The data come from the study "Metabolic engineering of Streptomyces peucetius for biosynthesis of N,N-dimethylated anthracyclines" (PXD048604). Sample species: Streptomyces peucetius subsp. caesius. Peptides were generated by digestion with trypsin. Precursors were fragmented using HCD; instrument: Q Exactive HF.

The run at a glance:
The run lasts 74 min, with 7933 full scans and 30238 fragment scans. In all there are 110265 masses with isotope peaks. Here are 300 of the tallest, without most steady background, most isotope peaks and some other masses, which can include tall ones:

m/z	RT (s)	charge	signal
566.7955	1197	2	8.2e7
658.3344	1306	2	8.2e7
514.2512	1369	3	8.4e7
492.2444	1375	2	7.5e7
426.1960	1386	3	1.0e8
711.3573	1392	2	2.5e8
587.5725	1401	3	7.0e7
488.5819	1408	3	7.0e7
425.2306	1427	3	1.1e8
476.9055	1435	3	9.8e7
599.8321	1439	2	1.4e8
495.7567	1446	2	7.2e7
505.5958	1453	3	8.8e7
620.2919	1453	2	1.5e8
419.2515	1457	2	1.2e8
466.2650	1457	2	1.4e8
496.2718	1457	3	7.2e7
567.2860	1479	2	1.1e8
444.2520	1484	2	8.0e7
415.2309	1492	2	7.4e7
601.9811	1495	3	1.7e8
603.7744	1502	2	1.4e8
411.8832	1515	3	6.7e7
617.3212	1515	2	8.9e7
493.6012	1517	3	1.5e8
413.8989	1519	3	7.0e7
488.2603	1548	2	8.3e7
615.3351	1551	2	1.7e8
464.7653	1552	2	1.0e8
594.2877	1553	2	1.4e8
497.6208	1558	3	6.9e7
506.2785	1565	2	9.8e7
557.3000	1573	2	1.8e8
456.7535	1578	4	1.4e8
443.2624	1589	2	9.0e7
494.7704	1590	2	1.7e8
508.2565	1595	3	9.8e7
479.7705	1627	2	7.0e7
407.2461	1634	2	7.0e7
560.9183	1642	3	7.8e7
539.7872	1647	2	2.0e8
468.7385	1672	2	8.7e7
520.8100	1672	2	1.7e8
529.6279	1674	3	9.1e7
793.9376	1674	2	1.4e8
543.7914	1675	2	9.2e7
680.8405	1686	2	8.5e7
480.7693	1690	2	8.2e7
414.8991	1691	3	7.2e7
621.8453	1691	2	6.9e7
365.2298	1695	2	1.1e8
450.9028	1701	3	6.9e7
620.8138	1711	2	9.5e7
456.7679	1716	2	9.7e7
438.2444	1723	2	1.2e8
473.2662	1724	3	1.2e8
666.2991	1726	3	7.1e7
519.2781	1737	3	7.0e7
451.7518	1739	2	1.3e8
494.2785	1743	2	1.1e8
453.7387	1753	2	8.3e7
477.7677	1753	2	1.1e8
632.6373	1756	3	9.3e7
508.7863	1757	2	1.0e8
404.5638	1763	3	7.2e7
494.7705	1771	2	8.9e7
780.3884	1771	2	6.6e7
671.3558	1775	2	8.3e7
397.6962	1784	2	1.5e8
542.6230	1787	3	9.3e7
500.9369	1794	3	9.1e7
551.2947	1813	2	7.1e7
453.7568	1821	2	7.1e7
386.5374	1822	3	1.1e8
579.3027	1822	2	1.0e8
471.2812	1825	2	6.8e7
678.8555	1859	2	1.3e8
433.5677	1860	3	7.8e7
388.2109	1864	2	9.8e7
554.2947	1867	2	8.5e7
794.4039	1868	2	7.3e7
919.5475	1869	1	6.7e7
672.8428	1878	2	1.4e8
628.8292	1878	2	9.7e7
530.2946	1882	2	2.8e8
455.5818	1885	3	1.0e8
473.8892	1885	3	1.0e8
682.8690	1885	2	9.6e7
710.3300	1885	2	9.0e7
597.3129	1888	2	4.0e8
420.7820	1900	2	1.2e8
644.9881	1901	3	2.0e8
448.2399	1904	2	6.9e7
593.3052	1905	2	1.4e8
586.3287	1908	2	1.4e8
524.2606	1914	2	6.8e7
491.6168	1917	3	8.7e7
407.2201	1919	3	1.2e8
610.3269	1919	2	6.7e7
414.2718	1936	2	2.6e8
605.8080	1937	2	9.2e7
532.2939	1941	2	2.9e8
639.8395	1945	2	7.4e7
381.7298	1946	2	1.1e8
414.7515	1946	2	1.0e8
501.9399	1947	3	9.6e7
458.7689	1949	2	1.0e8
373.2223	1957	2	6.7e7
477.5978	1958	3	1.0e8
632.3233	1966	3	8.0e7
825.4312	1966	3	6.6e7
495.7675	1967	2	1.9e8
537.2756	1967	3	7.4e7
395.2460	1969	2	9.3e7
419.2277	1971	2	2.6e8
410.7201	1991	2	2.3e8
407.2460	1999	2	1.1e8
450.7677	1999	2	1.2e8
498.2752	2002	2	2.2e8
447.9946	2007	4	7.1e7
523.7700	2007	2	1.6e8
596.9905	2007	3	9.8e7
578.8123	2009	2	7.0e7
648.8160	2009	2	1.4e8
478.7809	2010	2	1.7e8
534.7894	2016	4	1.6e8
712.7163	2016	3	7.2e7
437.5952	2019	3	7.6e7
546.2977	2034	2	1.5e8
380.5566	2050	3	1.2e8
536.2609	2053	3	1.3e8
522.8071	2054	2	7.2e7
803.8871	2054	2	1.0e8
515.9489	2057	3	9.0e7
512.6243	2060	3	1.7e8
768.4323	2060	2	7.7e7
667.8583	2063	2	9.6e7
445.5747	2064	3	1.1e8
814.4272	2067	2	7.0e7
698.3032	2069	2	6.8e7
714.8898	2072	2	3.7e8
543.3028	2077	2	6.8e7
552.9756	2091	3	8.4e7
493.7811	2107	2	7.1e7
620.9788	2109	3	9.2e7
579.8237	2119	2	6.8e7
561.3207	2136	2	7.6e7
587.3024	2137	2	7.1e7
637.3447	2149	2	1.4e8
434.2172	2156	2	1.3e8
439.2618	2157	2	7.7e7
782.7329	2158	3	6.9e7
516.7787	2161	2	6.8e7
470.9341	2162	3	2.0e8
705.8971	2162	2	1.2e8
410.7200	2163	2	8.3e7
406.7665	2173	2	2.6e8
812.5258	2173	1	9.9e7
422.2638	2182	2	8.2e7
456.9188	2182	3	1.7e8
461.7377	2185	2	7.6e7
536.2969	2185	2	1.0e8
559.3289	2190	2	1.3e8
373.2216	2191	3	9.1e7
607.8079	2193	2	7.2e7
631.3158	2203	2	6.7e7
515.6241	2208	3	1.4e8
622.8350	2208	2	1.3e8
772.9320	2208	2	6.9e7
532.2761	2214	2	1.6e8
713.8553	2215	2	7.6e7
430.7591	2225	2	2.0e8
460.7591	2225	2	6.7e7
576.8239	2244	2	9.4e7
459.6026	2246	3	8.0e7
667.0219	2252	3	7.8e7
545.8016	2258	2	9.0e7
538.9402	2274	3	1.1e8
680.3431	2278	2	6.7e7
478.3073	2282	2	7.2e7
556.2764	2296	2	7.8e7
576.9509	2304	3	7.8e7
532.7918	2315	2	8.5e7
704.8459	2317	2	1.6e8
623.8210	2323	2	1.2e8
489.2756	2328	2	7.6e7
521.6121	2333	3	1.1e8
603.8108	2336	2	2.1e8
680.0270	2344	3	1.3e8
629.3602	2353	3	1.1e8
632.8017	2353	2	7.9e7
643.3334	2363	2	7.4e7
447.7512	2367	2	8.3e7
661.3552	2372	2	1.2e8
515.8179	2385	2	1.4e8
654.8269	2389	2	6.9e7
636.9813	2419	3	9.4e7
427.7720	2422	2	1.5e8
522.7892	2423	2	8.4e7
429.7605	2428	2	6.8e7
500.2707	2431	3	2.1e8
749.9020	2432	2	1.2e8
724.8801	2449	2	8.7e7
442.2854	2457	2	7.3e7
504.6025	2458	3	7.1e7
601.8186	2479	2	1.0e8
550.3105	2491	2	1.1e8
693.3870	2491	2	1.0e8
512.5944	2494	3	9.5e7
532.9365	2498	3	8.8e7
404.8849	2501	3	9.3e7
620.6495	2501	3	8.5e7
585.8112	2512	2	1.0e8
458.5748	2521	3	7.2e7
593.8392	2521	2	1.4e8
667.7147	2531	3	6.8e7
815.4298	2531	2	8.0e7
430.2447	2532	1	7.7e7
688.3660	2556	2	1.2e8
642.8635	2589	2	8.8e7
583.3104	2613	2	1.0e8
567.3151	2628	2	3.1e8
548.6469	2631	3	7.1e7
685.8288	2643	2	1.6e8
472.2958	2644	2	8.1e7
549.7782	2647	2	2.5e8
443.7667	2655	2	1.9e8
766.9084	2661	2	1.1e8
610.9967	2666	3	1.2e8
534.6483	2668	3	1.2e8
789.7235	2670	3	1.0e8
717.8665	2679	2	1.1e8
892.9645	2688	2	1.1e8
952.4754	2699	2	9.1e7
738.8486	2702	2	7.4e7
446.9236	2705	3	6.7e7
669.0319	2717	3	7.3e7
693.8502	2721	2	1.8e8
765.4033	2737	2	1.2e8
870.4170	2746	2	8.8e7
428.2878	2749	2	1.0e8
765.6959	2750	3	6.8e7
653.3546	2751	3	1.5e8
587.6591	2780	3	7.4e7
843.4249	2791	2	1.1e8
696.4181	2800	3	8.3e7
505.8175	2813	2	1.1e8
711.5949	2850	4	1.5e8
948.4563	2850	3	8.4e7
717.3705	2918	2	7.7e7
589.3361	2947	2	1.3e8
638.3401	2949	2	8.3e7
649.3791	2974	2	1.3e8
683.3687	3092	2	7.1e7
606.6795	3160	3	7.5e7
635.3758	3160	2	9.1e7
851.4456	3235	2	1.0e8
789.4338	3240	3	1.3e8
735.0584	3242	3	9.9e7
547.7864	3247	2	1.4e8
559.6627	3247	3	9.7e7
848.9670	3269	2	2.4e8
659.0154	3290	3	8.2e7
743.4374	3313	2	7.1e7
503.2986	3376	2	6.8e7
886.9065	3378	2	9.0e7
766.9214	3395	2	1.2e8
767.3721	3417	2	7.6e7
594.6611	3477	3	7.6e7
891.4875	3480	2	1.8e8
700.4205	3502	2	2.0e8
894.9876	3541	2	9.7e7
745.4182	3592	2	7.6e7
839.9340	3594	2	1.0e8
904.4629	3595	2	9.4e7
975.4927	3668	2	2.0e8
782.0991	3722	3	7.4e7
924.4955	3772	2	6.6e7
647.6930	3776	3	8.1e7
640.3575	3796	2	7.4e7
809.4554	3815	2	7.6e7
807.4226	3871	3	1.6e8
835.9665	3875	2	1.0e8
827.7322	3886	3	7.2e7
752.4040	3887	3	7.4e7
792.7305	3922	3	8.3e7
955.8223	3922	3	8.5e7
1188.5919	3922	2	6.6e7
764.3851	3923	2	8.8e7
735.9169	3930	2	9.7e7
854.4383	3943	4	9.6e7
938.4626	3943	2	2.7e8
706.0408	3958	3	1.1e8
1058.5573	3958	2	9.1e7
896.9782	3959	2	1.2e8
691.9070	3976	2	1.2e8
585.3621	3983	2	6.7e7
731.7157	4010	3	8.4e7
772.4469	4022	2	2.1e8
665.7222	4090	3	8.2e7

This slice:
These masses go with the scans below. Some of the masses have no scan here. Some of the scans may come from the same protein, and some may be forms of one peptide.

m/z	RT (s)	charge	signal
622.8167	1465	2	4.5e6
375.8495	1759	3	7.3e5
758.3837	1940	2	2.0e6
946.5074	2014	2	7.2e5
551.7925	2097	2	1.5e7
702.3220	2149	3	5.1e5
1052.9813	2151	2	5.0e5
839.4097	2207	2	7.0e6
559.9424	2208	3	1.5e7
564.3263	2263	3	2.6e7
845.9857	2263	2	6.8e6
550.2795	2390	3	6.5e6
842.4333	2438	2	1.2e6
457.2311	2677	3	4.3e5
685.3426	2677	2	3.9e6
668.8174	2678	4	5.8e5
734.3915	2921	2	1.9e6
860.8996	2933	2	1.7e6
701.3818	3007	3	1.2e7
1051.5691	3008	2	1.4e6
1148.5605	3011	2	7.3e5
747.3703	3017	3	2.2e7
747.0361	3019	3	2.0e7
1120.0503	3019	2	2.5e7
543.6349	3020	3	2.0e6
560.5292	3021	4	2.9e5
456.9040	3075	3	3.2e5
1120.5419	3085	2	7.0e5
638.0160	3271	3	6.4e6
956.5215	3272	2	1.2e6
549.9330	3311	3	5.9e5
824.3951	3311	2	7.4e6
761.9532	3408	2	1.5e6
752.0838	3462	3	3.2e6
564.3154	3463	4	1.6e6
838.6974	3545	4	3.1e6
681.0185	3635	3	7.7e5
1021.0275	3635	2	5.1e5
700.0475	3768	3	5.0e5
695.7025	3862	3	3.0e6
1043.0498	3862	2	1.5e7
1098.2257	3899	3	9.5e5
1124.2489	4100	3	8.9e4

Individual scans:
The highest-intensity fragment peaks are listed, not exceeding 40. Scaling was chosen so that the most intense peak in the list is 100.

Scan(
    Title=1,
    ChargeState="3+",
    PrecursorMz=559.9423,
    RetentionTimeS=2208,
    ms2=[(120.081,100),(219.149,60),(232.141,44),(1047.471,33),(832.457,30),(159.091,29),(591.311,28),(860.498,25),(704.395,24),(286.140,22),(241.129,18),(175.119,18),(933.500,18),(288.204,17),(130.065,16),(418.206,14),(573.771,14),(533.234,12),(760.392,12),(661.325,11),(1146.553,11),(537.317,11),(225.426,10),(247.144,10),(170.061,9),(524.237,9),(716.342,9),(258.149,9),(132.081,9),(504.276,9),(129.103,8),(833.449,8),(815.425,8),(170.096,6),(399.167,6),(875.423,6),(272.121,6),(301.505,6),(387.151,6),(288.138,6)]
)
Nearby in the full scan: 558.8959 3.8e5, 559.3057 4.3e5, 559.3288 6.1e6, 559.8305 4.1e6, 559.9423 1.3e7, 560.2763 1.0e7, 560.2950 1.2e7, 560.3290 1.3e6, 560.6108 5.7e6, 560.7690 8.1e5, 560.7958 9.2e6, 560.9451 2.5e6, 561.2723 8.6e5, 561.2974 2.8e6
Candidate: FVDGIVGDDVKDADGR 99%
Identified fragments:
immonium F	120.081
a2	219.149
y2	232.141
y10	1047.471
internal DGI	286.140
y1	175.119
y4	418.206
y11^2+	573.771
y5	533.234
y7	760.392
y6	661.325
y11	1146.553
b2	247.144
y10^2+	524.237
y14^2+	716.342
y8	875.423
internal VGDD	387.151

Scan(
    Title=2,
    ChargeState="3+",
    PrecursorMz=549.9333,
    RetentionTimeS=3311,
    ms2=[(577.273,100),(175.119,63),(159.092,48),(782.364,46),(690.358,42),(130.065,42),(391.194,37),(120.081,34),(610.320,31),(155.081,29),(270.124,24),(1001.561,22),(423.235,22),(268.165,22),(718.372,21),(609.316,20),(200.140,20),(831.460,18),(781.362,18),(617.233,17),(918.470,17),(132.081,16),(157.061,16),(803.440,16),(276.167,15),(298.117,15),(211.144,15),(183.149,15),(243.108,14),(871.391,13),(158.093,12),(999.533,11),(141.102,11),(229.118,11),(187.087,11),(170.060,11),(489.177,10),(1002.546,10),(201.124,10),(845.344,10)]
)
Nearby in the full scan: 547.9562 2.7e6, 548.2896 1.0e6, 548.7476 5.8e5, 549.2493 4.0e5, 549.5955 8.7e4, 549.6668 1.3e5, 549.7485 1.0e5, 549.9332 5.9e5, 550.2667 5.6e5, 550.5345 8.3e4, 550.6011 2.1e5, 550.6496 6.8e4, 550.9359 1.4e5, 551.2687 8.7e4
Candidate: MDQNQLDILWSER 99%
Identified fragments:
y4	577.273
y1	175.119
immonium W	159.092
y5	690.358
y3	391.194
b5	617.233
y7	918.470
y6	803.440
y1-17	158.093
b4	489.177
b7	845.344

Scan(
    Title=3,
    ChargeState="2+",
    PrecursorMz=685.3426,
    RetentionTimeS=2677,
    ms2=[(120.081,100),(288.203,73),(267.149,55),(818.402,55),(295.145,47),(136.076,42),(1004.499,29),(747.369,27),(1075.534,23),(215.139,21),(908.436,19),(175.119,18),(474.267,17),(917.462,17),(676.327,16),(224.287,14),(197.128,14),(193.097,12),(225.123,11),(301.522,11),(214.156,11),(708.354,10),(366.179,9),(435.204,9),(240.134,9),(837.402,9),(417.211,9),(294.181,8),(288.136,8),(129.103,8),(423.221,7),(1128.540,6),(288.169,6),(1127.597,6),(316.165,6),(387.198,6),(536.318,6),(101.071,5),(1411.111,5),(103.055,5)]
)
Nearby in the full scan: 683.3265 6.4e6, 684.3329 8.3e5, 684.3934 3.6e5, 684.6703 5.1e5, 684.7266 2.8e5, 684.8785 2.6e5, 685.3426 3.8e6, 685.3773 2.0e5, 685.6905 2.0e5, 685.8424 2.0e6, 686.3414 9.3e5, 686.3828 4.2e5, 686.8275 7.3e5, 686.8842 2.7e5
Candidate: FFASVAASDADLR 99%
Identified fragments:
immonium F	120.081
y2	288.203
a2	267.149
y8	818.402
b2	295.145
y10	1004.499
y7	747.369
y11	1075.534
y1	175.119
y4	474.267
y9	917.462
y6	676.327
b3	366.179
b4-18	435.204
Probably mixed in: ELGYAEGDIEFK/2 at m/z 685.83, with y2 294.181, y3 423.221, y6 708.354, y7 837.402, y8 908.436

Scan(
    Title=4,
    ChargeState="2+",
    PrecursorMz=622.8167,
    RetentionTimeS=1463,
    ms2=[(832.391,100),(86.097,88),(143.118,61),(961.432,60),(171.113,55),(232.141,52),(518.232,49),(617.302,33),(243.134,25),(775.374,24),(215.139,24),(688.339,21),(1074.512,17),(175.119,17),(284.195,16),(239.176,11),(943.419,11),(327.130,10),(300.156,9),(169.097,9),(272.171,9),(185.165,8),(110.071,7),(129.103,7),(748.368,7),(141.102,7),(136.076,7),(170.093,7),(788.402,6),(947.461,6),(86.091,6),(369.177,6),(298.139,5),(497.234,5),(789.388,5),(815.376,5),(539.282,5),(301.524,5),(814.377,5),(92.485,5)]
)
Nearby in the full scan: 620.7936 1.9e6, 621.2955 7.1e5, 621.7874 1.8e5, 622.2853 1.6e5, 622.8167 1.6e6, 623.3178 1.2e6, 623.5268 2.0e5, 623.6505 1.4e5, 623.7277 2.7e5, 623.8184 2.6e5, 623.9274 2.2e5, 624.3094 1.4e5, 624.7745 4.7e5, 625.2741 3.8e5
Candidate: AVIEGSAVGNDGR 99%
Identified fragments:
y9	832.391
immonium L/I	86.097
a2	143.118
y10	961.432
b2	171.113
y2	232.141
y5	518.232
y6	617.302
internal IE	243.134
y8	775.374
internal IE-28	215.139
y7	688.339
y11	1074.512
y1	175.119
b3	284.195
y10-18	943.419
internal IEG	300.156
y9-18 iso1	815.376
b6-18	539.282
y9-18	814.377

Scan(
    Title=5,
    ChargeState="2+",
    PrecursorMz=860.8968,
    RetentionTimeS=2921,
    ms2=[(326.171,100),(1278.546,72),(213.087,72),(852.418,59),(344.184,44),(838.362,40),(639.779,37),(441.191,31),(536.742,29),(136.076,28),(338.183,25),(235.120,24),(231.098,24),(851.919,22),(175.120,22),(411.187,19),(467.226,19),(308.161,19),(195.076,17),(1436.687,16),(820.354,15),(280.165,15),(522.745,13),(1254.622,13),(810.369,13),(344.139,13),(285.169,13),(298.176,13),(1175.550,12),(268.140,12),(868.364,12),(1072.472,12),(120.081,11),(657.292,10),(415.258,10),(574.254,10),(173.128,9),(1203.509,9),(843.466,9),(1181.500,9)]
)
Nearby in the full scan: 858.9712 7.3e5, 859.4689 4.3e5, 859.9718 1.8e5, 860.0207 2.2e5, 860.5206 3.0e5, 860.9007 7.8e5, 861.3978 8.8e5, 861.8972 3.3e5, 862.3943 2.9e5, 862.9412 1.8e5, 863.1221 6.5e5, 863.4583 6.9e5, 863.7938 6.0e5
Candidate: ETLVPPTDYTYPHMG 99%
Identified fragments:
b3-18	326.171
y11	1278.546
b2-18	213.087
b3	344.184
y11^2+	639.779
y4	441.191
immonium Y	136.076
internal PH	235.120
b2	231.098
internal PPTD	411.187
y3	344.139
y7	868.364
internal PPTDY	574.254
y10	1181.500

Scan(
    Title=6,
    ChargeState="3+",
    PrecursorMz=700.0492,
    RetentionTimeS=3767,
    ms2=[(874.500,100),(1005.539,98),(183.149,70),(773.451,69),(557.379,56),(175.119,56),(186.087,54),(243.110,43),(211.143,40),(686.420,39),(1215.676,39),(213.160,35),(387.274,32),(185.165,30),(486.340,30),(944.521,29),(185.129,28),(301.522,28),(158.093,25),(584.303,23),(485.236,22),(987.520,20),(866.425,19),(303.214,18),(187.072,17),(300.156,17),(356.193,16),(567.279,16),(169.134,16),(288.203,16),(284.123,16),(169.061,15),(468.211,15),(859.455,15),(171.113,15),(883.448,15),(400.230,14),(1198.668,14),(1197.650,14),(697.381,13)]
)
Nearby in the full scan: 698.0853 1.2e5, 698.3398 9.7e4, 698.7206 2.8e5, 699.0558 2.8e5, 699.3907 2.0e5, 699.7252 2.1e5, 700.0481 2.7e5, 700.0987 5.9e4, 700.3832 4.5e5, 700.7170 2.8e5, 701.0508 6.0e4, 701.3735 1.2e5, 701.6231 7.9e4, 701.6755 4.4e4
Candidate: NAGLEVIGEPIMTSEAVVIR 99%
Identified fragments:
y8	874.500
y9	1005.539
internal PI-28	183.149
y7	773.451
y5	557.379
y1	175.119
b2	186.087
b3	243.110
internal PI	211.143
y6	686.420
y11	1215.676
internal VI	213.160
y3	387.274
internal VI-28	185.165
y4	486.340
a2	158.093
b6	584.303
b5	485.236
b9-17	866.425
internal GE	187.072
internal GLE	300.156
b4	356.193
b6-17	567.279
y2	288.203
internal GEP	284.123
b2-17	169.061
b5-17	468.211
internal GL	171.113
b9	883.448
b7	697.381

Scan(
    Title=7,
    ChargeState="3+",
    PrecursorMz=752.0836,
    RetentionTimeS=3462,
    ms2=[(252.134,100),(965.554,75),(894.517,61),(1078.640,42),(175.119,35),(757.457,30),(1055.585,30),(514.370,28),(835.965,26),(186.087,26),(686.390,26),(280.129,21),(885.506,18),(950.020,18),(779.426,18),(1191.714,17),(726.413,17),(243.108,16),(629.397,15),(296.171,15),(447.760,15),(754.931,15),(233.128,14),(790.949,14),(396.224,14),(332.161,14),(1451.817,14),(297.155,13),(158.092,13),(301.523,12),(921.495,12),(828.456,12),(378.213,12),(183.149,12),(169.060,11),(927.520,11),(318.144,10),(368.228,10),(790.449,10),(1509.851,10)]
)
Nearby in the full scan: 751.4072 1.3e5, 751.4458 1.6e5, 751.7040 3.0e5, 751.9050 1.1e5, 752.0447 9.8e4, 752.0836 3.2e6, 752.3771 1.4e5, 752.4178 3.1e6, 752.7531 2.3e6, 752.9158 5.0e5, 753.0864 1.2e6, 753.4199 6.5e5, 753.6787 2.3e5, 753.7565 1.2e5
Compared with scan 6, this peptide measures about 156.10 Da heavier. Recurring here: that scan's b2, b3 and y1.
Candidate: NAGLEVIGEPIMTSEAVVIRR 90%
Identified fragments:
y1	175.119
y15^2+	835.965
b2	186.087
y12^2+	686.390
y16^2+	885.506
y17^2+	950.020
y14^2+	779.426
b3	243.108
a2	158.092
b2-17	169.060

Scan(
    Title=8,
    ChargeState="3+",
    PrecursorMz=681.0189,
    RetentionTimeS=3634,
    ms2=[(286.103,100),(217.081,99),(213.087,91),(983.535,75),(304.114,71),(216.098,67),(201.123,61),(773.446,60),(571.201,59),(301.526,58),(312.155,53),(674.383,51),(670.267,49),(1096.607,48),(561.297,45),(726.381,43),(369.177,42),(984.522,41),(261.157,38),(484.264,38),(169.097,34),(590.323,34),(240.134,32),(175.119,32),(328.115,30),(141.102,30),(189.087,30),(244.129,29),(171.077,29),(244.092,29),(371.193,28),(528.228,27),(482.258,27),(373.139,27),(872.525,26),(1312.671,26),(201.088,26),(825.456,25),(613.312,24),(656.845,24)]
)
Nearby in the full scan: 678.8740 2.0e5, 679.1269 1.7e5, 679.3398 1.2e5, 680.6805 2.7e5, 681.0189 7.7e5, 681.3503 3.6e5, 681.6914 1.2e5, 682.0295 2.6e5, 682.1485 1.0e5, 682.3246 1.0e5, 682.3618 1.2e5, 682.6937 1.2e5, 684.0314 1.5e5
Candidate: TDSLPDVSELGTVLEHTAR picked at isotope +1 99%
Identified fragments:
b3-18	286.103
b2	217.081
y9	983.535
b3	304.114
internal PDV	312.155
y10	1096.607
y6	726.381
y4	484.264
y1	175.119
a2	189.087
internal PDVSE	528.228
y12	1312.671
y7	825.456
y5	613.312
y12^2+	656.845

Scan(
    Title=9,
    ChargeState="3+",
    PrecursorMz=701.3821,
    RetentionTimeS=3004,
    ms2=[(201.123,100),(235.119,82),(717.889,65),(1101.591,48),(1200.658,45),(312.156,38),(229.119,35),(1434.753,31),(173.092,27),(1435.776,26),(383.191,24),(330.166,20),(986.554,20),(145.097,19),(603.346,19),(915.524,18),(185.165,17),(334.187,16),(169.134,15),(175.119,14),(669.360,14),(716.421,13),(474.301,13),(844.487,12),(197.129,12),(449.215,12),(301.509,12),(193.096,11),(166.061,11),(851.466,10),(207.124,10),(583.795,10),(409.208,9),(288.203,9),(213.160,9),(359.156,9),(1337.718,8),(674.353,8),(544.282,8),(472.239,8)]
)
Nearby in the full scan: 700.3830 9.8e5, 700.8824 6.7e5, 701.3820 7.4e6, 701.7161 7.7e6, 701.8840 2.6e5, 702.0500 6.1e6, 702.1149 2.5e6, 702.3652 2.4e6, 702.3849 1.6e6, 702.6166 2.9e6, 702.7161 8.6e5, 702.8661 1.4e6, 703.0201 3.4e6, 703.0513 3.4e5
Candidate: DLTAAPVPHVDAAQIEVVTR 99%
Identified fragments:
a2	201.123
internal PH	235.119
y13^2+	717.889
y10	1101.591
y11	1200.658
b3-18	312.156
b2	229.119
y13	1434.753
internal TA	173.092
b4-18	383.191
b3	330.166
y9	986.554
internal TA-28	145.097
y5	603.346
y8	915.524
internal VPH	334.187
internal PV-28	169.134
y1	175.119
y12^2+	669.360
y6	716.421
y4	474.301
y7	844.487
internal PV	197.129
internal PHVD	449.215
y16^2+	851.466
internal PH-28	207.124
y12	1337.718
b5	472.239

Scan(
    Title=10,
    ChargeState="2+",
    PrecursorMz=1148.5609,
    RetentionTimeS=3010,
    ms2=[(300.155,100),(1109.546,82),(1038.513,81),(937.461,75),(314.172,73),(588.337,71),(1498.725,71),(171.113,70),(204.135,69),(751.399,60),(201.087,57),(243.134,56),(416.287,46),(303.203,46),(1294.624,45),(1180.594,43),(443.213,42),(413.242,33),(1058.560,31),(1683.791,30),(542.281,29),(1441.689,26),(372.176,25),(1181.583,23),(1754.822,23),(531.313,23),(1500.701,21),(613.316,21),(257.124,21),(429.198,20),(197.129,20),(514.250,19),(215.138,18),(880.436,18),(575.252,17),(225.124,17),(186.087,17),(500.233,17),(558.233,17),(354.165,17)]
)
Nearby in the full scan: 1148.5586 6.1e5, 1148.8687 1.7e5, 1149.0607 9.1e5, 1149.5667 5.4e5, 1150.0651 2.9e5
Candidate: not identified

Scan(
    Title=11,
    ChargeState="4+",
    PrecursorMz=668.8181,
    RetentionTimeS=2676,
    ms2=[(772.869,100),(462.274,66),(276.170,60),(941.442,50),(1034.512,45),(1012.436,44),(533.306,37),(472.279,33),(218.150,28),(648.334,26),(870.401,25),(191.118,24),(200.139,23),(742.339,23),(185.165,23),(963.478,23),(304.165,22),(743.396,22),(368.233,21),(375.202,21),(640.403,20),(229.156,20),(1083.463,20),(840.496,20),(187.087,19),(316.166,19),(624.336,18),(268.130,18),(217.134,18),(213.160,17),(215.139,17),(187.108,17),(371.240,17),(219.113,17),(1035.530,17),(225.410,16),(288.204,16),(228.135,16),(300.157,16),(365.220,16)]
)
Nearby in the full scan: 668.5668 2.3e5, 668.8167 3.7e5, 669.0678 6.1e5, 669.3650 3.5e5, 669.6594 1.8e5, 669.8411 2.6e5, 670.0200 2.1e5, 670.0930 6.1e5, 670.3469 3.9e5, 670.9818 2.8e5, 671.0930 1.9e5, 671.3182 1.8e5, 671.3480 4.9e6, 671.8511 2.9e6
Candidate: none found

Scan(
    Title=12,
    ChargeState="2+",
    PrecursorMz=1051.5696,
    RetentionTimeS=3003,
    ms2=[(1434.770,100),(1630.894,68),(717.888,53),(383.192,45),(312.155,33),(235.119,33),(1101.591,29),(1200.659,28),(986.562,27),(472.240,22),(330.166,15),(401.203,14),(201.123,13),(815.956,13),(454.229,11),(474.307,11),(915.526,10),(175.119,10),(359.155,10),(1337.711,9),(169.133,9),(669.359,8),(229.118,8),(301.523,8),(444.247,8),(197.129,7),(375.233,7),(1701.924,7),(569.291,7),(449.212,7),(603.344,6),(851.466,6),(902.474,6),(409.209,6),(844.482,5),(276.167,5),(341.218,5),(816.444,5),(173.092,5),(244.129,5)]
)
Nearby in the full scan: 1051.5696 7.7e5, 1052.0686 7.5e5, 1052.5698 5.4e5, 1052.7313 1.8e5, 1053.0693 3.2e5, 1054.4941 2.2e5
Same neutral mass as scan 9, at another charge and at about the same time. Recurring here: that scan's y9, y10, y11, y12, y12^2+, y13, y13^2+ and y16^2+.
Candidate: DLTAAPVPHVDAAQIEVVTR 99%
Identified fragments:
y13	1434.770
y15	1630.894
y13^2+	717.888
b4-18	383.192
b3-18	312.155
internal PH	235.119
y10	1101.591
y11	1200.659
y9	986.562
b5	472.240
b3	330.166
b4	401.203
a2	201.123
y15^2+	815.956
b5-18	454.229
y4	474.307
y8	915.526
y1	175.119
y12	1337.711
internal PV-28	169.133
y12^2+	669.359
b2	229.118
a5	444.247
internal PV	197.129
y3	375.233
y16	1701.924
b6	569.291
internal PHVD	449.212
y5	603.344
y16^2+	851.466
b9	902.474
y7	844.482
y2	276.167
internal TA	173.092
internal TAA	244.129

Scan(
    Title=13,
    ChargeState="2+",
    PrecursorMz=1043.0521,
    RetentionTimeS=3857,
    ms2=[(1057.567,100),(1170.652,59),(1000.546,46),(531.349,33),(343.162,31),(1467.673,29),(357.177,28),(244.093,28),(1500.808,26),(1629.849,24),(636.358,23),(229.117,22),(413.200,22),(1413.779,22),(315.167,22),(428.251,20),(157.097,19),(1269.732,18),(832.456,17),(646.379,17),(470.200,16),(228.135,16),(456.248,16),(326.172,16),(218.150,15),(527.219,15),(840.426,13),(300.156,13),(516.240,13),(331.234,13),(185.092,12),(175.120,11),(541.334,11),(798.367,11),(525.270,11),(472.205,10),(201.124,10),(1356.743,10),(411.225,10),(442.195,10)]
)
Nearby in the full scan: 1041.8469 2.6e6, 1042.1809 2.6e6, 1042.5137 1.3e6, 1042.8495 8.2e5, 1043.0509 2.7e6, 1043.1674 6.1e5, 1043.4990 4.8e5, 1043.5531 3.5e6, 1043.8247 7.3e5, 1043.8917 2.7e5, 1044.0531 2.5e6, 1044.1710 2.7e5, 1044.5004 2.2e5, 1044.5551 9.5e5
Candidate: LDAGVESGSVIGPAWDSLLAK 99%
Identified fragments:
y10	1057.567
y11	1170.652
y9	1000.546
y5	531.349
internal DAGV	343.162
b4	357.177
internal DAG	244.093
y15	1500.808
y16	1629.849
b2	229.117
y14	1413.779
a5	428.251
internal GV	157.097
y12	1269.732
y7	832.456
y6	646.379
internal PAWD	470.200
internal AGV	228.135
b5	456.248
y2	218.150
b3	300.156
y3	331.234
b9-18	798.367
a2	201.124
y13	1356.743

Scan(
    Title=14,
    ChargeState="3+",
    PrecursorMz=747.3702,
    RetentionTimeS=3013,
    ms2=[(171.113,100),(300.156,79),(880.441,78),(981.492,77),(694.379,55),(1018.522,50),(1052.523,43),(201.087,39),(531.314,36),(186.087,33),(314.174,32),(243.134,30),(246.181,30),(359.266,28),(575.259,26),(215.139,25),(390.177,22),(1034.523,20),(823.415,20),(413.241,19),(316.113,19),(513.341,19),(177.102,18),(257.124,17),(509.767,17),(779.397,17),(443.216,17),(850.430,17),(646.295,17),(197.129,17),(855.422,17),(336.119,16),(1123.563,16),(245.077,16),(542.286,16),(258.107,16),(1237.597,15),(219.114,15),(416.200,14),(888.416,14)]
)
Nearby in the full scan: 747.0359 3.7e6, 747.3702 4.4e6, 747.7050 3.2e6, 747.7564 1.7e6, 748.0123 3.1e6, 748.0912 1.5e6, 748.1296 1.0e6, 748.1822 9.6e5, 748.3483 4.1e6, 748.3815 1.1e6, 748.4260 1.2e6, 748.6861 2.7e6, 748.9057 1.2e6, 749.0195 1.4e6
Candidate: VAELEAGQGFNAATGEYGDLVK picked at isotope +1 99%
Identified fragments:
b2	171.113
b3	300.156
y8	880.441
y9	981.492
y6	694.379
y10	1052.523
internal AE	201.087
y5	531.314
internal GQ	186.087
internal AEL	314.174
internal EL	243.134
y2	246.181
y3	359.266
internal EL-28	215.139
internal GQGF	390.177
y10-18	1034.523
y7	823.415
b4	413.241
internal AGQ	257.124
internal AELE	443.216
b9	855.422
internal YGD	336.119
y11	1123.563
b5	542.286
internal EAG	258.107
y12	1237.597

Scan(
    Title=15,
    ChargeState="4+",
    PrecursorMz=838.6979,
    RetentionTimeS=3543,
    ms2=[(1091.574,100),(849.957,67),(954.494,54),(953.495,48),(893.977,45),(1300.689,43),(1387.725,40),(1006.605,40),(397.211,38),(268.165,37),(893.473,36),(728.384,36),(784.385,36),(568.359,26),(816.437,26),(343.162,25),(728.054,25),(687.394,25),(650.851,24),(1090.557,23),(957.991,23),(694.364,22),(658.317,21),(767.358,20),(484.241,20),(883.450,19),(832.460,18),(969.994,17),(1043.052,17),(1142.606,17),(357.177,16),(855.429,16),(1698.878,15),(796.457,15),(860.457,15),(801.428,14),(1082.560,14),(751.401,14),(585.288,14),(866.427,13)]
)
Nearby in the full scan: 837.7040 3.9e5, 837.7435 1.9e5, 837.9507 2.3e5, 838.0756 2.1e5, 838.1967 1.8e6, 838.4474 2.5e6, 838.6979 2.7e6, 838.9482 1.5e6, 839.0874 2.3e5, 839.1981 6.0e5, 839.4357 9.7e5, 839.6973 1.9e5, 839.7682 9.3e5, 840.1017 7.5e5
Candidate: VENLEQAVALTPGLESPTISPLHHEGWVAVR picked at isotope +2 99%
Identified fragments:
y20^2+	1091.574
y15^2+	849.957
b9	954.494
y8	953.495
y16^2+ iso1	893.977
y11	1300.689
y12	1387.725
internal PGLE	397.211
internal PGL	268.165
y16^2+	893.473
y20^3+ iso1	728.384
b7	784.385
y7	816.437
b3	343.162
y20^3+	728.054
y6	687.394
y11^2+	650.851
y9	1090.557
y17^2+	957.991
y12^2+	694.364
b7-17	767.358
internal PGLES	484.241
b8	883.450
y19^2+	1043.052
internal ENL	357.177
y14^2+	801.428
y20-18^2+	1082.560
b5	585.288
b8-17	866.427

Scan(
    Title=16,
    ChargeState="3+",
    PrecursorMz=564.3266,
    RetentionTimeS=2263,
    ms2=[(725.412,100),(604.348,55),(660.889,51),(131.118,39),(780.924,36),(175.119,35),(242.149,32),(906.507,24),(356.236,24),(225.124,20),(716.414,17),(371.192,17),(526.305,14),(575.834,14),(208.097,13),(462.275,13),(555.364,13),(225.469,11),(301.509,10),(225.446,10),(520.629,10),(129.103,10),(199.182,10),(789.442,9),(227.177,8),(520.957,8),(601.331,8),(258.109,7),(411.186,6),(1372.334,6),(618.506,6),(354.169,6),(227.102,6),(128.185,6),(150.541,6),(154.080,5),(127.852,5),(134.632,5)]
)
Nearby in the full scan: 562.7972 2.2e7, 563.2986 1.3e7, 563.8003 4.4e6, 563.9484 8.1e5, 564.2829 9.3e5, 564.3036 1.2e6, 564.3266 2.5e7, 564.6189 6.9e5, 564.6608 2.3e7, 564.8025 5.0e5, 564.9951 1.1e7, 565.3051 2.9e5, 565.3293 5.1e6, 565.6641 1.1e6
Candidate: LQELGVQPDRPVAIR 99%
Identified fragments:
y13^2+	725.412
y11^2+	604.348
y12^2+	660.889
y14-17^2+	780.924
y1	175.119
b2	242.149
y8-17	906.507
y6^2+	356.236
b2-17	225.124
y13-18^2+	716.414
b3	371.192
y9^2+	526.305
y10^2+	575.834
y8^2+	462.275
y5	555.364
y14^2+	789.442
internal QE	258.109
b3-17	354.169

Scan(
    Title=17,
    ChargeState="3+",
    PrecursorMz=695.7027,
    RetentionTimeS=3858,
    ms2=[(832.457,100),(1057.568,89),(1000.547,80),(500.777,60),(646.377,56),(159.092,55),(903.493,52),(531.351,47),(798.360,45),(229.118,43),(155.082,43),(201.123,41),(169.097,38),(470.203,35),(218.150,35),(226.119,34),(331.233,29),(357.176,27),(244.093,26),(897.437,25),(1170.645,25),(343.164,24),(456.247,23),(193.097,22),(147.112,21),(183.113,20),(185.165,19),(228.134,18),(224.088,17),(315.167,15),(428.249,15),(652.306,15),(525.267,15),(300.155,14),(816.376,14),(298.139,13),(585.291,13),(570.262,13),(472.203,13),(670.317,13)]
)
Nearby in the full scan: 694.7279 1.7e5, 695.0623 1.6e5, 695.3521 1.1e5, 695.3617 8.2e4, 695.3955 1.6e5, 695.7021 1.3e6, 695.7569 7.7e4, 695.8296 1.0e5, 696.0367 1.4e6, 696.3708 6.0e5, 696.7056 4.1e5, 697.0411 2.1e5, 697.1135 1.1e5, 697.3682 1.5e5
Same neutral mass as scan 13, at another charge and at about the same time. The peaks in common include scan 13's y2, y3, y5, y6, y7, y9, y10 and y11.
Candidate: LDAGVESGSVIGPAWDSLLAK 99%
Identified fragments:
y7	832.457
y10	1057.568
y9	1000.547
y9^2+	500.777
y6	646.377
immonium W	159.092
y8	903.493
y5	531.351
b9-18	798.360
b2	229.118
internal GP	155.082
a2	201.123
internal PA	169.097
internal PAWD	470.203
y2	218.150
internal GPA	226.119
y3	331.233
b4	357.176
internal DAG	244.093
b10-18	897.437
y11	1170.645
internal DAGV	343.164
b5	456.247
y1	147.112
internal AGV	228.134
a5	428.249
b3	300.155
b9	816.376
b6	585.291
internal PAWDSL	670.317

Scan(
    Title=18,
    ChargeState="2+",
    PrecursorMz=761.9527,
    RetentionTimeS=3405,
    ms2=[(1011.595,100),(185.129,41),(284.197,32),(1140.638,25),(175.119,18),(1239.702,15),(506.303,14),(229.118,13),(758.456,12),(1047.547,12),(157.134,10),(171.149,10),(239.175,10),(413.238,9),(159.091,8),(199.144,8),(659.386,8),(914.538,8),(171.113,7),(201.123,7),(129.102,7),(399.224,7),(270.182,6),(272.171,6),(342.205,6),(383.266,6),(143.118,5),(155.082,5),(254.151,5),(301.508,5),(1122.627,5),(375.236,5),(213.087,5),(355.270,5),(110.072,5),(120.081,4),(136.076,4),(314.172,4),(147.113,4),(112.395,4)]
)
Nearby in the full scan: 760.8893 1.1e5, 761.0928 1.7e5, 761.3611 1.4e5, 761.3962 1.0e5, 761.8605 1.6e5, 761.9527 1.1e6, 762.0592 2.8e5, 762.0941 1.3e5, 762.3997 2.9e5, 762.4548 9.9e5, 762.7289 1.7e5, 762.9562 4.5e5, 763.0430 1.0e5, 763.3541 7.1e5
Candidate: IAVVEPGVVNAVLSR 99%
Identified fragments:
y10	1011.595
b2	185.129
b3	284.197
y11	1140.638
y1	175.119
y12	1239.702
y10^2+	506.303
internal VE	229.118
y7	758.456
a2	157.134
internal VV-28	171.149
internal VV	199.144
y6	659.386
y9	914.538
internal AV	171.113
internal LS	201.123
internal AVVE	399.224
internal AVV	270.182
b4	383.266
internal AV-28	143.118
internal PG	155.082
internal PGV	254.151
y11-18	1122.627
y3	375.236
a4	355.270

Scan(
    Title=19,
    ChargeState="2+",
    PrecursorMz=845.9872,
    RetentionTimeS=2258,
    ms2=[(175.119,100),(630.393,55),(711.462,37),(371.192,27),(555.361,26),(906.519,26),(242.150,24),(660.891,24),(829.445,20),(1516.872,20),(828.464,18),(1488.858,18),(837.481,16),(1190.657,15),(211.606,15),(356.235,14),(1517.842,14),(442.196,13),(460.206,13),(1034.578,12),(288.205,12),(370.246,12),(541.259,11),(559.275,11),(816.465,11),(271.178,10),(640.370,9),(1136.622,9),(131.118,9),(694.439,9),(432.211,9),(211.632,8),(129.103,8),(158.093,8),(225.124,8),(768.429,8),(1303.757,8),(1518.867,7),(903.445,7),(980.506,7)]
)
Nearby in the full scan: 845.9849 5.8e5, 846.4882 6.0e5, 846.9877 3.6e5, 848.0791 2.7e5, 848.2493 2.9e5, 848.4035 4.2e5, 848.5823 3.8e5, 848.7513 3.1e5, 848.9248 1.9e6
The same neutral mass as scan 16, in a different charge state and at about the same time. Recurring here: scan 16's b2, b3, y1, y5 and y12^2+.
Candidate: LQELGVQPDRPVAIR 99%
Identified fragments:
y1	175.119
y6	711.462
b3	371.192
y5	555.361
y8-17	906.519
b2	242.150
y12^2+	660.891
b14	1516.872
a14	1488.858
parent-17^2+	837.481
y11-17	1190.657
y9-17	1034.578
y2	288.205
y2-17	271.178
b6	640.370
b10	1136.622
y6-17	694.439
y1-17	158.093
b2-17	225.124
b7	768.429
y12-17	1303.757
b9	980.506

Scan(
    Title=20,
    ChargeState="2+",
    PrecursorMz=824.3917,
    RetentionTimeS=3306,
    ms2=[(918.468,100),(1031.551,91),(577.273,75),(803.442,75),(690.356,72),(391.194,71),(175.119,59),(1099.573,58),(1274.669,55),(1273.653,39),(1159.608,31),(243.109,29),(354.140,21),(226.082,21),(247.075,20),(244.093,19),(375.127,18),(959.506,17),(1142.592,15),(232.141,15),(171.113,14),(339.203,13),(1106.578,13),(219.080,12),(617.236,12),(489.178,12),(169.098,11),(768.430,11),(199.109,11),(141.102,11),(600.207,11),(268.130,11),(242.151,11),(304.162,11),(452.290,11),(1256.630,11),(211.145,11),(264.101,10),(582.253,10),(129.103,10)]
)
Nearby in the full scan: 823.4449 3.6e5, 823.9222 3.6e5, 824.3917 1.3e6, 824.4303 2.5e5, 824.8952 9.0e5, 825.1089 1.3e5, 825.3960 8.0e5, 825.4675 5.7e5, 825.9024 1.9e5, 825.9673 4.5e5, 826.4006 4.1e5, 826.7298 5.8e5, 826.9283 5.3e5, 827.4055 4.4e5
The same neutral mass as scan 2, in a different charge state and at about the same time. Recurring here: that scan's b4, b5, y1, y3, y4, y5, y6 and y7.
Candidate: MDQNQLDILWSER 99%
Identified fragments:
y7	918.468
y8	1031.551
y4	577.273
y6	803.442
y5	690.356
y3	391.194
y1	175.119
y10	1273.653
y9	1159.608
internal QN	243.109
b2	247.075
internal DQ	244.093
y9-17	1142.592
a2	219.080
b5	617.236
b4	489.178
b5-17	600.207
internal QL	242.151
y2	304.162
y10-17	1256.630

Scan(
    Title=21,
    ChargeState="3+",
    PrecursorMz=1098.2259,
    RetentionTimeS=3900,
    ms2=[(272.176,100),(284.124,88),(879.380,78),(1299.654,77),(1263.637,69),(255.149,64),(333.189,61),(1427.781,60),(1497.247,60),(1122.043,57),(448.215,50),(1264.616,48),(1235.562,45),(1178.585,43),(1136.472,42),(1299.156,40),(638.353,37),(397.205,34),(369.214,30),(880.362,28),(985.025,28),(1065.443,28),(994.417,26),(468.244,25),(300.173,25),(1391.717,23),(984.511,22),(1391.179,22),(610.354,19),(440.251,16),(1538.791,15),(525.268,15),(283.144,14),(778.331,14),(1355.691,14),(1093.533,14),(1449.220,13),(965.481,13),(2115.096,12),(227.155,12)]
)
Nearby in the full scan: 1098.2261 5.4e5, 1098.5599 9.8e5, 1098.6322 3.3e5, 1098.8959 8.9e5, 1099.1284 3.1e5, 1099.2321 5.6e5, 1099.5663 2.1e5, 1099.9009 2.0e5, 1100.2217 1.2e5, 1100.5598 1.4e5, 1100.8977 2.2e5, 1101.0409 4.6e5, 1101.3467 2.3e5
Candidate: WLPDALAGLIGQERPVQNVVAADTGSADDSAR 90%
Identified fragments:
a2	272.176
internal PDA	284.124
y9	879.380
y26^2+ iso1	1299.654
y25^2+	1263.637
y3	333.189
y30^2+	1497.247
y22^2+	1122.043
y4	448.215
y13	1235.562
y23^2+	1178.585
y12	1136.472
y26^2+	1299.156
y11	1065.443
y10	994.417
internal PDALA	468.244
b2	300.173
internal PDALAG	525.268
y8	778.331
y27^2+	1355.691
y21^2+	1093.533

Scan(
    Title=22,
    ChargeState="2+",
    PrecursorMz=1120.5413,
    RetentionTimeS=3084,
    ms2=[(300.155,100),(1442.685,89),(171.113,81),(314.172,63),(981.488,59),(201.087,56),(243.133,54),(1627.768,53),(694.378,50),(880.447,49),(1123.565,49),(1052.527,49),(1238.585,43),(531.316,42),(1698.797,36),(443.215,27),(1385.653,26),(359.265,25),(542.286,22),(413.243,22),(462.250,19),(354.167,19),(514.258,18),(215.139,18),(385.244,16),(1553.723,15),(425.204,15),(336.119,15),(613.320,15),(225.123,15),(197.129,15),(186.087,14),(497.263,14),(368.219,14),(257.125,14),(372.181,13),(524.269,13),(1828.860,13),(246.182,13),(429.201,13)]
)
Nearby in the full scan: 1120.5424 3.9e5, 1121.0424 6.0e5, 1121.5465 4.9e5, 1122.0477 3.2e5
Candidate: VAELEAGQGFN[+0.9840]AATGEYGDLVK 99%
Identified fragments:
b3	300.155
y14	1442.685
b2	171.113
internal AEL	314.172
y9	981.488
internal AE	201.087
internal EL	243.133
y16	1627.768
y6	694.378
y8	880.447
y11	1123.565
y10	1052.527
y12	1238.585
y5	531.316
y17	1698.797
internal AELE	443.215
y13	1385.653
y3	359.265
b5	542.286
b4	413.243
internal EL-28	215.139
a4	385.244
y15-17	1553.723
internal YGD	336.119
b6	613.320
internal EL-18	225.123
internal GQ	186.087
internal AGQ	257.125
b5-18	524.269
y2	246.182

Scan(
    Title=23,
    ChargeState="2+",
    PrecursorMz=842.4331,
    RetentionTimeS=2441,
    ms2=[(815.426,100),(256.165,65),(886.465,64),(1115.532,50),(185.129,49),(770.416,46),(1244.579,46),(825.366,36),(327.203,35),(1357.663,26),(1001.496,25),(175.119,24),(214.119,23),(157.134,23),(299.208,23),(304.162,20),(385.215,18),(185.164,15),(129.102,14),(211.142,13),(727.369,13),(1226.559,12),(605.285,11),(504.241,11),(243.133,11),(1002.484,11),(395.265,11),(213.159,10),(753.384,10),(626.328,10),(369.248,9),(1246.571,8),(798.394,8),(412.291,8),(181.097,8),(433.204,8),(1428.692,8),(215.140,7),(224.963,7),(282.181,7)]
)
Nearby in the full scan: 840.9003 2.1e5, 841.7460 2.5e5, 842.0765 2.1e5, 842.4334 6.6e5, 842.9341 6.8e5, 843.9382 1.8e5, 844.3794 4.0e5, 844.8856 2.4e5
Candidate: LAAALENDAPLTAEER 99%
Identified fragments:
y7	815.426
b3	256.165
y8	886.465
y10	1115.532
b2	185.129
y11	1244.579
b4	327.203
y12	1357.663
y9	1001.496
y1	175.119
internal AAA	214.119
a2	157.134
a4	299.208
y2	304.162
internal PL	211.142
y11-18	1226.559
y5	605.285
y4	504.241
internal LE	243.133
b8	798.394
y3	433.204
y13	1428.692
internal LT	215.140
internal APL	282.181

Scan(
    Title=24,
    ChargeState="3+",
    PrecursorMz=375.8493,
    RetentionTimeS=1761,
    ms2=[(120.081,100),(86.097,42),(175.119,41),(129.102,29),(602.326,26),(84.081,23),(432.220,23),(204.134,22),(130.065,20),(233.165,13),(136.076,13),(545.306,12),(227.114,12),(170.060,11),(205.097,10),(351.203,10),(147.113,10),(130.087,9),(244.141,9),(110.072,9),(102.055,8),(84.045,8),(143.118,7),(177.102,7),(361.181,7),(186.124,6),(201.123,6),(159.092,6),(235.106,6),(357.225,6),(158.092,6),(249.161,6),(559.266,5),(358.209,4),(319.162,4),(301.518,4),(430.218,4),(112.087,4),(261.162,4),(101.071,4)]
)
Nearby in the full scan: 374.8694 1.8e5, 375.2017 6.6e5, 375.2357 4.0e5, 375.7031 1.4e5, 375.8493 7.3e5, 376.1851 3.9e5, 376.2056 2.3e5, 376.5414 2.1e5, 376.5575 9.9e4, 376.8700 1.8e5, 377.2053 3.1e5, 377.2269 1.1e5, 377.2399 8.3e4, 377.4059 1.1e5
Candidate: TDYGRAESAR 45%
Identified fragments:
y1	175.119
immonium Y	136.076
immonium E	102.055
immonium E-18	84.045
y1-17	158.092
immonium R-17	112.087

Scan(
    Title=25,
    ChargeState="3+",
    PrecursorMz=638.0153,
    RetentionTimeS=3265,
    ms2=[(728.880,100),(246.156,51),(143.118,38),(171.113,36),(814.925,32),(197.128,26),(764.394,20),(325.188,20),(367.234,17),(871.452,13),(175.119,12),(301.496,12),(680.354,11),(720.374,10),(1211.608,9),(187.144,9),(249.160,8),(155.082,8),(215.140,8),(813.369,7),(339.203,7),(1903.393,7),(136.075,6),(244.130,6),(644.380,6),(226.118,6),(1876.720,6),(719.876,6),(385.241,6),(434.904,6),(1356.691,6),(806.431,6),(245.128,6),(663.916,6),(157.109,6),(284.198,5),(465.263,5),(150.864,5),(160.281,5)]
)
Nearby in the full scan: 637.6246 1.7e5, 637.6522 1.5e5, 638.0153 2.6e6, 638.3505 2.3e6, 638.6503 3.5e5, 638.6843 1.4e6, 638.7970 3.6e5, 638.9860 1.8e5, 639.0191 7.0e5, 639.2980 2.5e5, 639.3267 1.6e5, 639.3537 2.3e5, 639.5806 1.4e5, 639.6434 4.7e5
Candidate: AVITAPGPFEGLDRLEAR 99%
Identified fragments:
y13^2+	728.880
y2	246.156
a2	143.118
b2	171.113
y15^2+	814.925
internal IT-18	197.128
y14^2+	764.394
b4-18	367.234
y16^2+	871.452
y1	175.119
y12^2+	680.354
y13-17^2+	720.374
internal IT-28	187.144
internal PG	155.082
internal IT	215.140
y5	644.380
internal APG	226.118
y13-18^2+	719.876
b4	385.241
internal PF	245.128
y1-18	157.109
b3	284.198
y8^2+	465.263

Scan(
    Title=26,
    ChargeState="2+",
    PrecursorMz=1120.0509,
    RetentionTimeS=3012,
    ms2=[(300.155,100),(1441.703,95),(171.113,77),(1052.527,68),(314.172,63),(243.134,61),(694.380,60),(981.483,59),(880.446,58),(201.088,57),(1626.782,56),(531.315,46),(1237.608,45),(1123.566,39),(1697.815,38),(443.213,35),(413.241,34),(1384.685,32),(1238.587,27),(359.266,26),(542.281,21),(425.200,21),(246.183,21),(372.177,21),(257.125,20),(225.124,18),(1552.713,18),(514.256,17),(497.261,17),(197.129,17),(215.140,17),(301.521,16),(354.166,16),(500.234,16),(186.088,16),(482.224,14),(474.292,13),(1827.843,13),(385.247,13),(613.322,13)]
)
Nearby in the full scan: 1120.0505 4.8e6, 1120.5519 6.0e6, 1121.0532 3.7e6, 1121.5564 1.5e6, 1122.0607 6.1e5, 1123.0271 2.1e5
Against scan 22, this peptide measures about 0.98 Da lighter. The peaks in common include scan 22's y2, y3, y5, y6, y8, y9, y10 and y11. Shifted by that mass: that scan's y12 to 1237.608, y13 to 1384.685, y14 to 1441.703, y16 to 1626.782, y17 to 1697.815.
Candidate: VAELEAGQGFNAATGEYGDLVK 99%
Identified fragments:
b3	300.155
y14	1441.703
b2	171.113
y10	1052.527
internal AEL	314.172
internal EL	243.134
y6	694.380
y9	981.483
y8	880.446
internal AE	201.088
y16	1626.782
y5	531.315
y12	1237.608
y11	1123.566
y17	1697.815
internal AELE	443.213
b4	413.241
y13	1384.685
y3	359.266
b5	542.281
y2	246.183
internal ELE	372.177
internal AGQ	257.125
internal EL-18	225.124
internal EL-28	215.140
internal ELE-18	354.166
internal GQ	186.088
y4	474.292
a4	385.247
b6	613.322

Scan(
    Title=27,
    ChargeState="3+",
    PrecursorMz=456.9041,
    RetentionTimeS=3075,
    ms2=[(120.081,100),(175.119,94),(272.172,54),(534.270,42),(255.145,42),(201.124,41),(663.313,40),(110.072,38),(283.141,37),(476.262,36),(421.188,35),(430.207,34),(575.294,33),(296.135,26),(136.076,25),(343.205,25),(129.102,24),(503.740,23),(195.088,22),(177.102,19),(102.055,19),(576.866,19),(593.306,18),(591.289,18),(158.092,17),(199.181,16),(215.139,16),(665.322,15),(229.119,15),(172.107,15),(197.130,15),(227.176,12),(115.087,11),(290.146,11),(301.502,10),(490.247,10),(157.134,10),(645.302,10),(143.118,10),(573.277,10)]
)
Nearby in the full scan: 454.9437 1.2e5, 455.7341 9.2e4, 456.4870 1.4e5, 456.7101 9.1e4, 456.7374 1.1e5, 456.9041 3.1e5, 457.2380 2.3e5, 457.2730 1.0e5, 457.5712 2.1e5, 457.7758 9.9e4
Candidate: GHTPSLLEIMDR 99%
Identified fragments:
y1	175.119
y4	534.270
y5	663.313
immonium H	110.072
y3	421.188
b6-18	575.294
b3	296.135
b2	195.088
immonium E	102.055
b6	593.306
y1-17	158.092
y2	290.146
y5-18	645.302

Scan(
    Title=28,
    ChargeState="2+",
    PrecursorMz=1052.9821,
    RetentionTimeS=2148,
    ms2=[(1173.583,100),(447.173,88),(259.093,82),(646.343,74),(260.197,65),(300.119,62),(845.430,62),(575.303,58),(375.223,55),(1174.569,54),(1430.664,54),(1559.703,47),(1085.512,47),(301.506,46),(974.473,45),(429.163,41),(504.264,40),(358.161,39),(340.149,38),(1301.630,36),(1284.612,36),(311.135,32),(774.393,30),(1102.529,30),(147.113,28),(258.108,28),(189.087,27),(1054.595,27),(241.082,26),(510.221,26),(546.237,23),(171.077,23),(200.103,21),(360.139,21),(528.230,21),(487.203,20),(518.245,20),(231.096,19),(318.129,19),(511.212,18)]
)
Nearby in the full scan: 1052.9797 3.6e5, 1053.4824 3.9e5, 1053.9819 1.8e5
Candidate: STEEVEEQAQEAQAAEDLK 99%
Identified fragments:
y11	1173.583
b4	447.173
internal EE	259.093
y6	646.343
y2	260.197
b3-18	300.119
y8	845.430
y5	575.303
y3	375.223
y13	1430.664
y14	1559.703
y10-17	1085.512
y9	974.473
b4-18	429.163
y4	504.264
internal EEV	358.161
internal EEV-18	340.149
y12	1301.630
y12-17	1284.612
y7	774.393
y10	1102.529
y1	147.113
internal EQ	258.108
b2	189.087
internal EE-18	241.082
b5	546.237
b2-18	171.077
internal QA	200.103
internal TEE	360.139
b5-18	528.230
internal EEVE	487.203
a5	518.245
internal TE	231.096
b3	318.129

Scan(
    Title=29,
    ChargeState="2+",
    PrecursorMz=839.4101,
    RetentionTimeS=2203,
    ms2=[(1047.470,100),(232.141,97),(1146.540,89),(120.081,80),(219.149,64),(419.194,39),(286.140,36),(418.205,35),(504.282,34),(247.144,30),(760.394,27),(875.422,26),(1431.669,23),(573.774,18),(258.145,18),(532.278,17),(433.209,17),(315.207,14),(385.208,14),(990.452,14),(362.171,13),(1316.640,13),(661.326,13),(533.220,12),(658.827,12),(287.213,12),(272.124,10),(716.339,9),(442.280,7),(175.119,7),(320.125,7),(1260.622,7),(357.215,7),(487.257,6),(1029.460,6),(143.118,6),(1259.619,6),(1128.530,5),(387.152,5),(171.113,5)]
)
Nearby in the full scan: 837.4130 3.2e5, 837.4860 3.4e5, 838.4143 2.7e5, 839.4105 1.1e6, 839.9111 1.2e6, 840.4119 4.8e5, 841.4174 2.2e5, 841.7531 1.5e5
The same neutral mass as scan 1, in a different charge state and at about the same time. Recurring here: scan 1's y4, y6, y7, y8, y10, y11, y11^2+ and y14^2+.
Candidate: FVDGIVGDDVKDADGR 99%
Identified fragments:
y10	1047.470
y2	232.141
y11	1146.540
immonium F	120.081
a2	219.149
b4	419.194
internal DGI	286.140
y4	418.205
a5	504.282
b2	247.144
y7	760.394
y8	875.422
y14	1431.669
y11^2+	573.774
b5	532.278
internal VDGI	385.208
y9	990.452
b3	362.171
y13	1316.640
y6	661.326
y13^2+	658.827
internal VDG	272.124
y14^2+	716.339
y1	175.119
b12	1260.622
y10-18	1029.460
internal GI-28	143.118
y12	1259.619
y11-18	1128.530
internal VGDD	387.152
internal GI	171.113

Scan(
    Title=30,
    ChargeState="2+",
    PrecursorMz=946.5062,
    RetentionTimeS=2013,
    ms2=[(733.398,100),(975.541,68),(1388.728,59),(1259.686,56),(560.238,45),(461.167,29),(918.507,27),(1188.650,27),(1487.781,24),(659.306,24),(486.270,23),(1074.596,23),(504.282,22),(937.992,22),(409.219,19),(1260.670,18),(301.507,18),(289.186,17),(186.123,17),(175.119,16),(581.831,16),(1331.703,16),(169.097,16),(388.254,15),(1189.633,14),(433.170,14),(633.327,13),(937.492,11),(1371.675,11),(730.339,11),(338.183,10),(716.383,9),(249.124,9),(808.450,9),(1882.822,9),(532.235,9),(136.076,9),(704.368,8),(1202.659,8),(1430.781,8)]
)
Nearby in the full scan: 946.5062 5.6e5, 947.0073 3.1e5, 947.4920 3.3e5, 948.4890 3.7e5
Candidate: no peptide assigned

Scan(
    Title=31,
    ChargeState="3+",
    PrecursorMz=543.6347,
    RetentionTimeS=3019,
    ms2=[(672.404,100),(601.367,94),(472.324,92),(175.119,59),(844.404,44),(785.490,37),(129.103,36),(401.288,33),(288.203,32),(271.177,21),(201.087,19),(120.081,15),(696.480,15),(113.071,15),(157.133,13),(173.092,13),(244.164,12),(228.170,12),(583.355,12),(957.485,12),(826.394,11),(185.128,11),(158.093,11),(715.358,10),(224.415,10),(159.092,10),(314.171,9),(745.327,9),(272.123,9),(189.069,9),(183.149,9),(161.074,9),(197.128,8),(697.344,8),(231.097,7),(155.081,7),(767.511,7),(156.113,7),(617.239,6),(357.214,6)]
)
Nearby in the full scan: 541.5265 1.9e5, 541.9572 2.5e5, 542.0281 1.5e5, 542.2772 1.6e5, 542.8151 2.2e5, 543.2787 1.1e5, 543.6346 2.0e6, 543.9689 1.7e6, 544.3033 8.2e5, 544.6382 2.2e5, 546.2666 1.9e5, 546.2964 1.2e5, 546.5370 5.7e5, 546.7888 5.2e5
Candidate: VKVDGDTELAEAILR 98%
Identified fragments:
y6	672.404
y5	601.367
y4	472.324
y1	175.119
b8	844.404
y7	785.490
y3	401.288
y2	288.203
y2-17	271.177
internal AE	201.087
internal LA-28	157.133
internal AE-28	173.092
b2	228.170
y5-18	583.355
b9	957.485
b8-18	826.394
internal LA	185.128
y1-17	158.093
b7	715.358
internal ELA	314.171
internal VDG	272.123
internal TE	231.097

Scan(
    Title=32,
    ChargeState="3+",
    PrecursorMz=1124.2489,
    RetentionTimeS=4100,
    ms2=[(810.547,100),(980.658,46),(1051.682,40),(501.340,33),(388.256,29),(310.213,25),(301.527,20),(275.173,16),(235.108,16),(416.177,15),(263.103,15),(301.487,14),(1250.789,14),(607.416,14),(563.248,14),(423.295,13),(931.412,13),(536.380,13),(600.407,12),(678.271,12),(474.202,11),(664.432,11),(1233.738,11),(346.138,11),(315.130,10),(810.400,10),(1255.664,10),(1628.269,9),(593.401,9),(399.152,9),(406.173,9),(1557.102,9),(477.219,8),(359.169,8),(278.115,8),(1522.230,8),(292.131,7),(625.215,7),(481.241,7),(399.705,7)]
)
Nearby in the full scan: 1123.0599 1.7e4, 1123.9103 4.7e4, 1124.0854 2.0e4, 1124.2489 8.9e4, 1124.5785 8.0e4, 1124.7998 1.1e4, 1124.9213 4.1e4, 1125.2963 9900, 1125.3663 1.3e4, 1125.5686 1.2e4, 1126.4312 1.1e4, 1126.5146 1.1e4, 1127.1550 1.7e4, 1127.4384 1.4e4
Candidate: DFTQADGPVSFIYDASQNYQAAGIPLVILAGK picked at isotope +1 85%
Identified fragments:
y8	810.547
y10	980.658
y11	1051.682
y5	501.340
y4	388.256
internal PLV	310.213
y3	275.173
a2	235.108
internal TQAD	416.177
b2	263.103
y13	1250.789
internal PLVILA	607.416
b5	563.248
internal IPLV	423.295
b9	931.412
internal PLVIL	536.380
y6	600.407
b6	678.271
b4-18	474.202
y13-17	1233.738
b3-18	346.138
internal QAD	315.130
internal QNY	406.173
internal NY	278.115
internal YQ	292.131

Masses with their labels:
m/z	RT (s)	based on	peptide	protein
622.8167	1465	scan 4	AVIEGSAVGNDGR	-
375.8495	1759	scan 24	TDYGRAESAR (only a guess)	-
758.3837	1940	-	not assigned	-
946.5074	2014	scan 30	not assigned	-
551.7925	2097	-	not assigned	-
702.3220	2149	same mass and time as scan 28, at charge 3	STEEVEEQAQEAQAAEDLK	-
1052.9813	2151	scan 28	STEEVEEQAQEAQAAEDLK	-
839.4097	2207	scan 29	FVDGIVGDDVKDADGR	-
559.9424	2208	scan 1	FVDGIVGDDVKDADGR	-
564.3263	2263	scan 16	LQELGVQPDRPVAIR	-
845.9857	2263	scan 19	LQELGVQPDRPVAIR	-
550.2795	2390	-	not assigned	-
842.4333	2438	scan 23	LAAALENDAPLTAEER	-
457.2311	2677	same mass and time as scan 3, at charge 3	FFASVAASDADLR	-
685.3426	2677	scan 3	FFASVAASDADLR	-
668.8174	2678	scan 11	not assigned	-
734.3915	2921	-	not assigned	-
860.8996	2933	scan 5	ETLVPPTDYTYPHMG	-
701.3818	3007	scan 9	DLTAAPVPHVDAAQIEVVTR	-
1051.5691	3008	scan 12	DLTAAPVPHVDAAQIEVVTR	-
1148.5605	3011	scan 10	not assigned	-
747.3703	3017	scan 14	VAELEAGQGFNAATGEYGDLVK picked at isotope +1	-
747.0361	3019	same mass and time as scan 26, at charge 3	VAELEAGQGFNAATGEYGDLVK	-
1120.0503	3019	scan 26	VAELEAGQGFNAATGEYGDLVK	-
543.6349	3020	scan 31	VKVDGDTELAEAILR	-
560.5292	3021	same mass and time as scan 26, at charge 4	VAELEAGQGFNAATGEYGDLVK	-
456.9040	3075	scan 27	GHTPSLLEIMDR	FAD-binding protein (A0ABY6I5T8)
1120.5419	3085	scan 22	VAELEAGQGFN[+0.9840]AATGEYGDLVK	-
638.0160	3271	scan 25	AVITAPGPFEGLDRLEAR	-
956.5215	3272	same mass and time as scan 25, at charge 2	AVITAPGPFEGLDRLEAR	-
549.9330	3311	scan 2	MDQNQLDILWSER	-
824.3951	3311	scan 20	MDQNQLDILWSER	-
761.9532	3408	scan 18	IAVVEPGVVNAVLSR	FAD-binding protein (A0ABY6I5T8)
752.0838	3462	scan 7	NAGLEVIGEPIMTSEAVVIRR	hisG
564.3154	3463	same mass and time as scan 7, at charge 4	NAGLEVIGEPIMTSEAVVIRR	hisG
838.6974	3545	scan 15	VENLEQAVALTPGLESPTISPLHHEGWVAVR picked at isotope +2	hisG
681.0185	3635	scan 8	TDSLPDVSELGTVLEHTAR picked at isotope +1	-
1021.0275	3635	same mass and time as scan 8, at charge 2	TDSLPDVSELGTVLEHTAR picked at isotope +1	-
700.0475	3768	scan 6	NAGLEVIGEPIMTSEAVVIR	hisG
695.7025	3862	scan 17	LDAGVESGSVIGPAWDSLLAK	-
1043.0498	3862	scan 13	LDAGVESGSVIGPAWDSLLAK	-
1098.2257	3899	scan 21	WLPDALAGLIGQERPVQNVVAADTGSADDSAR	-
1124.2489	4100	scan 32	DFTQADGPVSFIYDASQNYQAAGIPLVILAGK picked at isotope +1	-

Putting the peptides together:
- Scans 6, 7 and 15: 3 peptides of ATP phosphoribosyltransferase (hisG, A0ABY6I4W2). These scans cover residues 164-184 and 219-249 of its 282 residues.
- Scans 18 and 27: 2 peptides of FAD-binding protein (OGH68_13270, A0ABY6I5T8). These scans cover residues 105-119 and 243-254 of its 455 residues.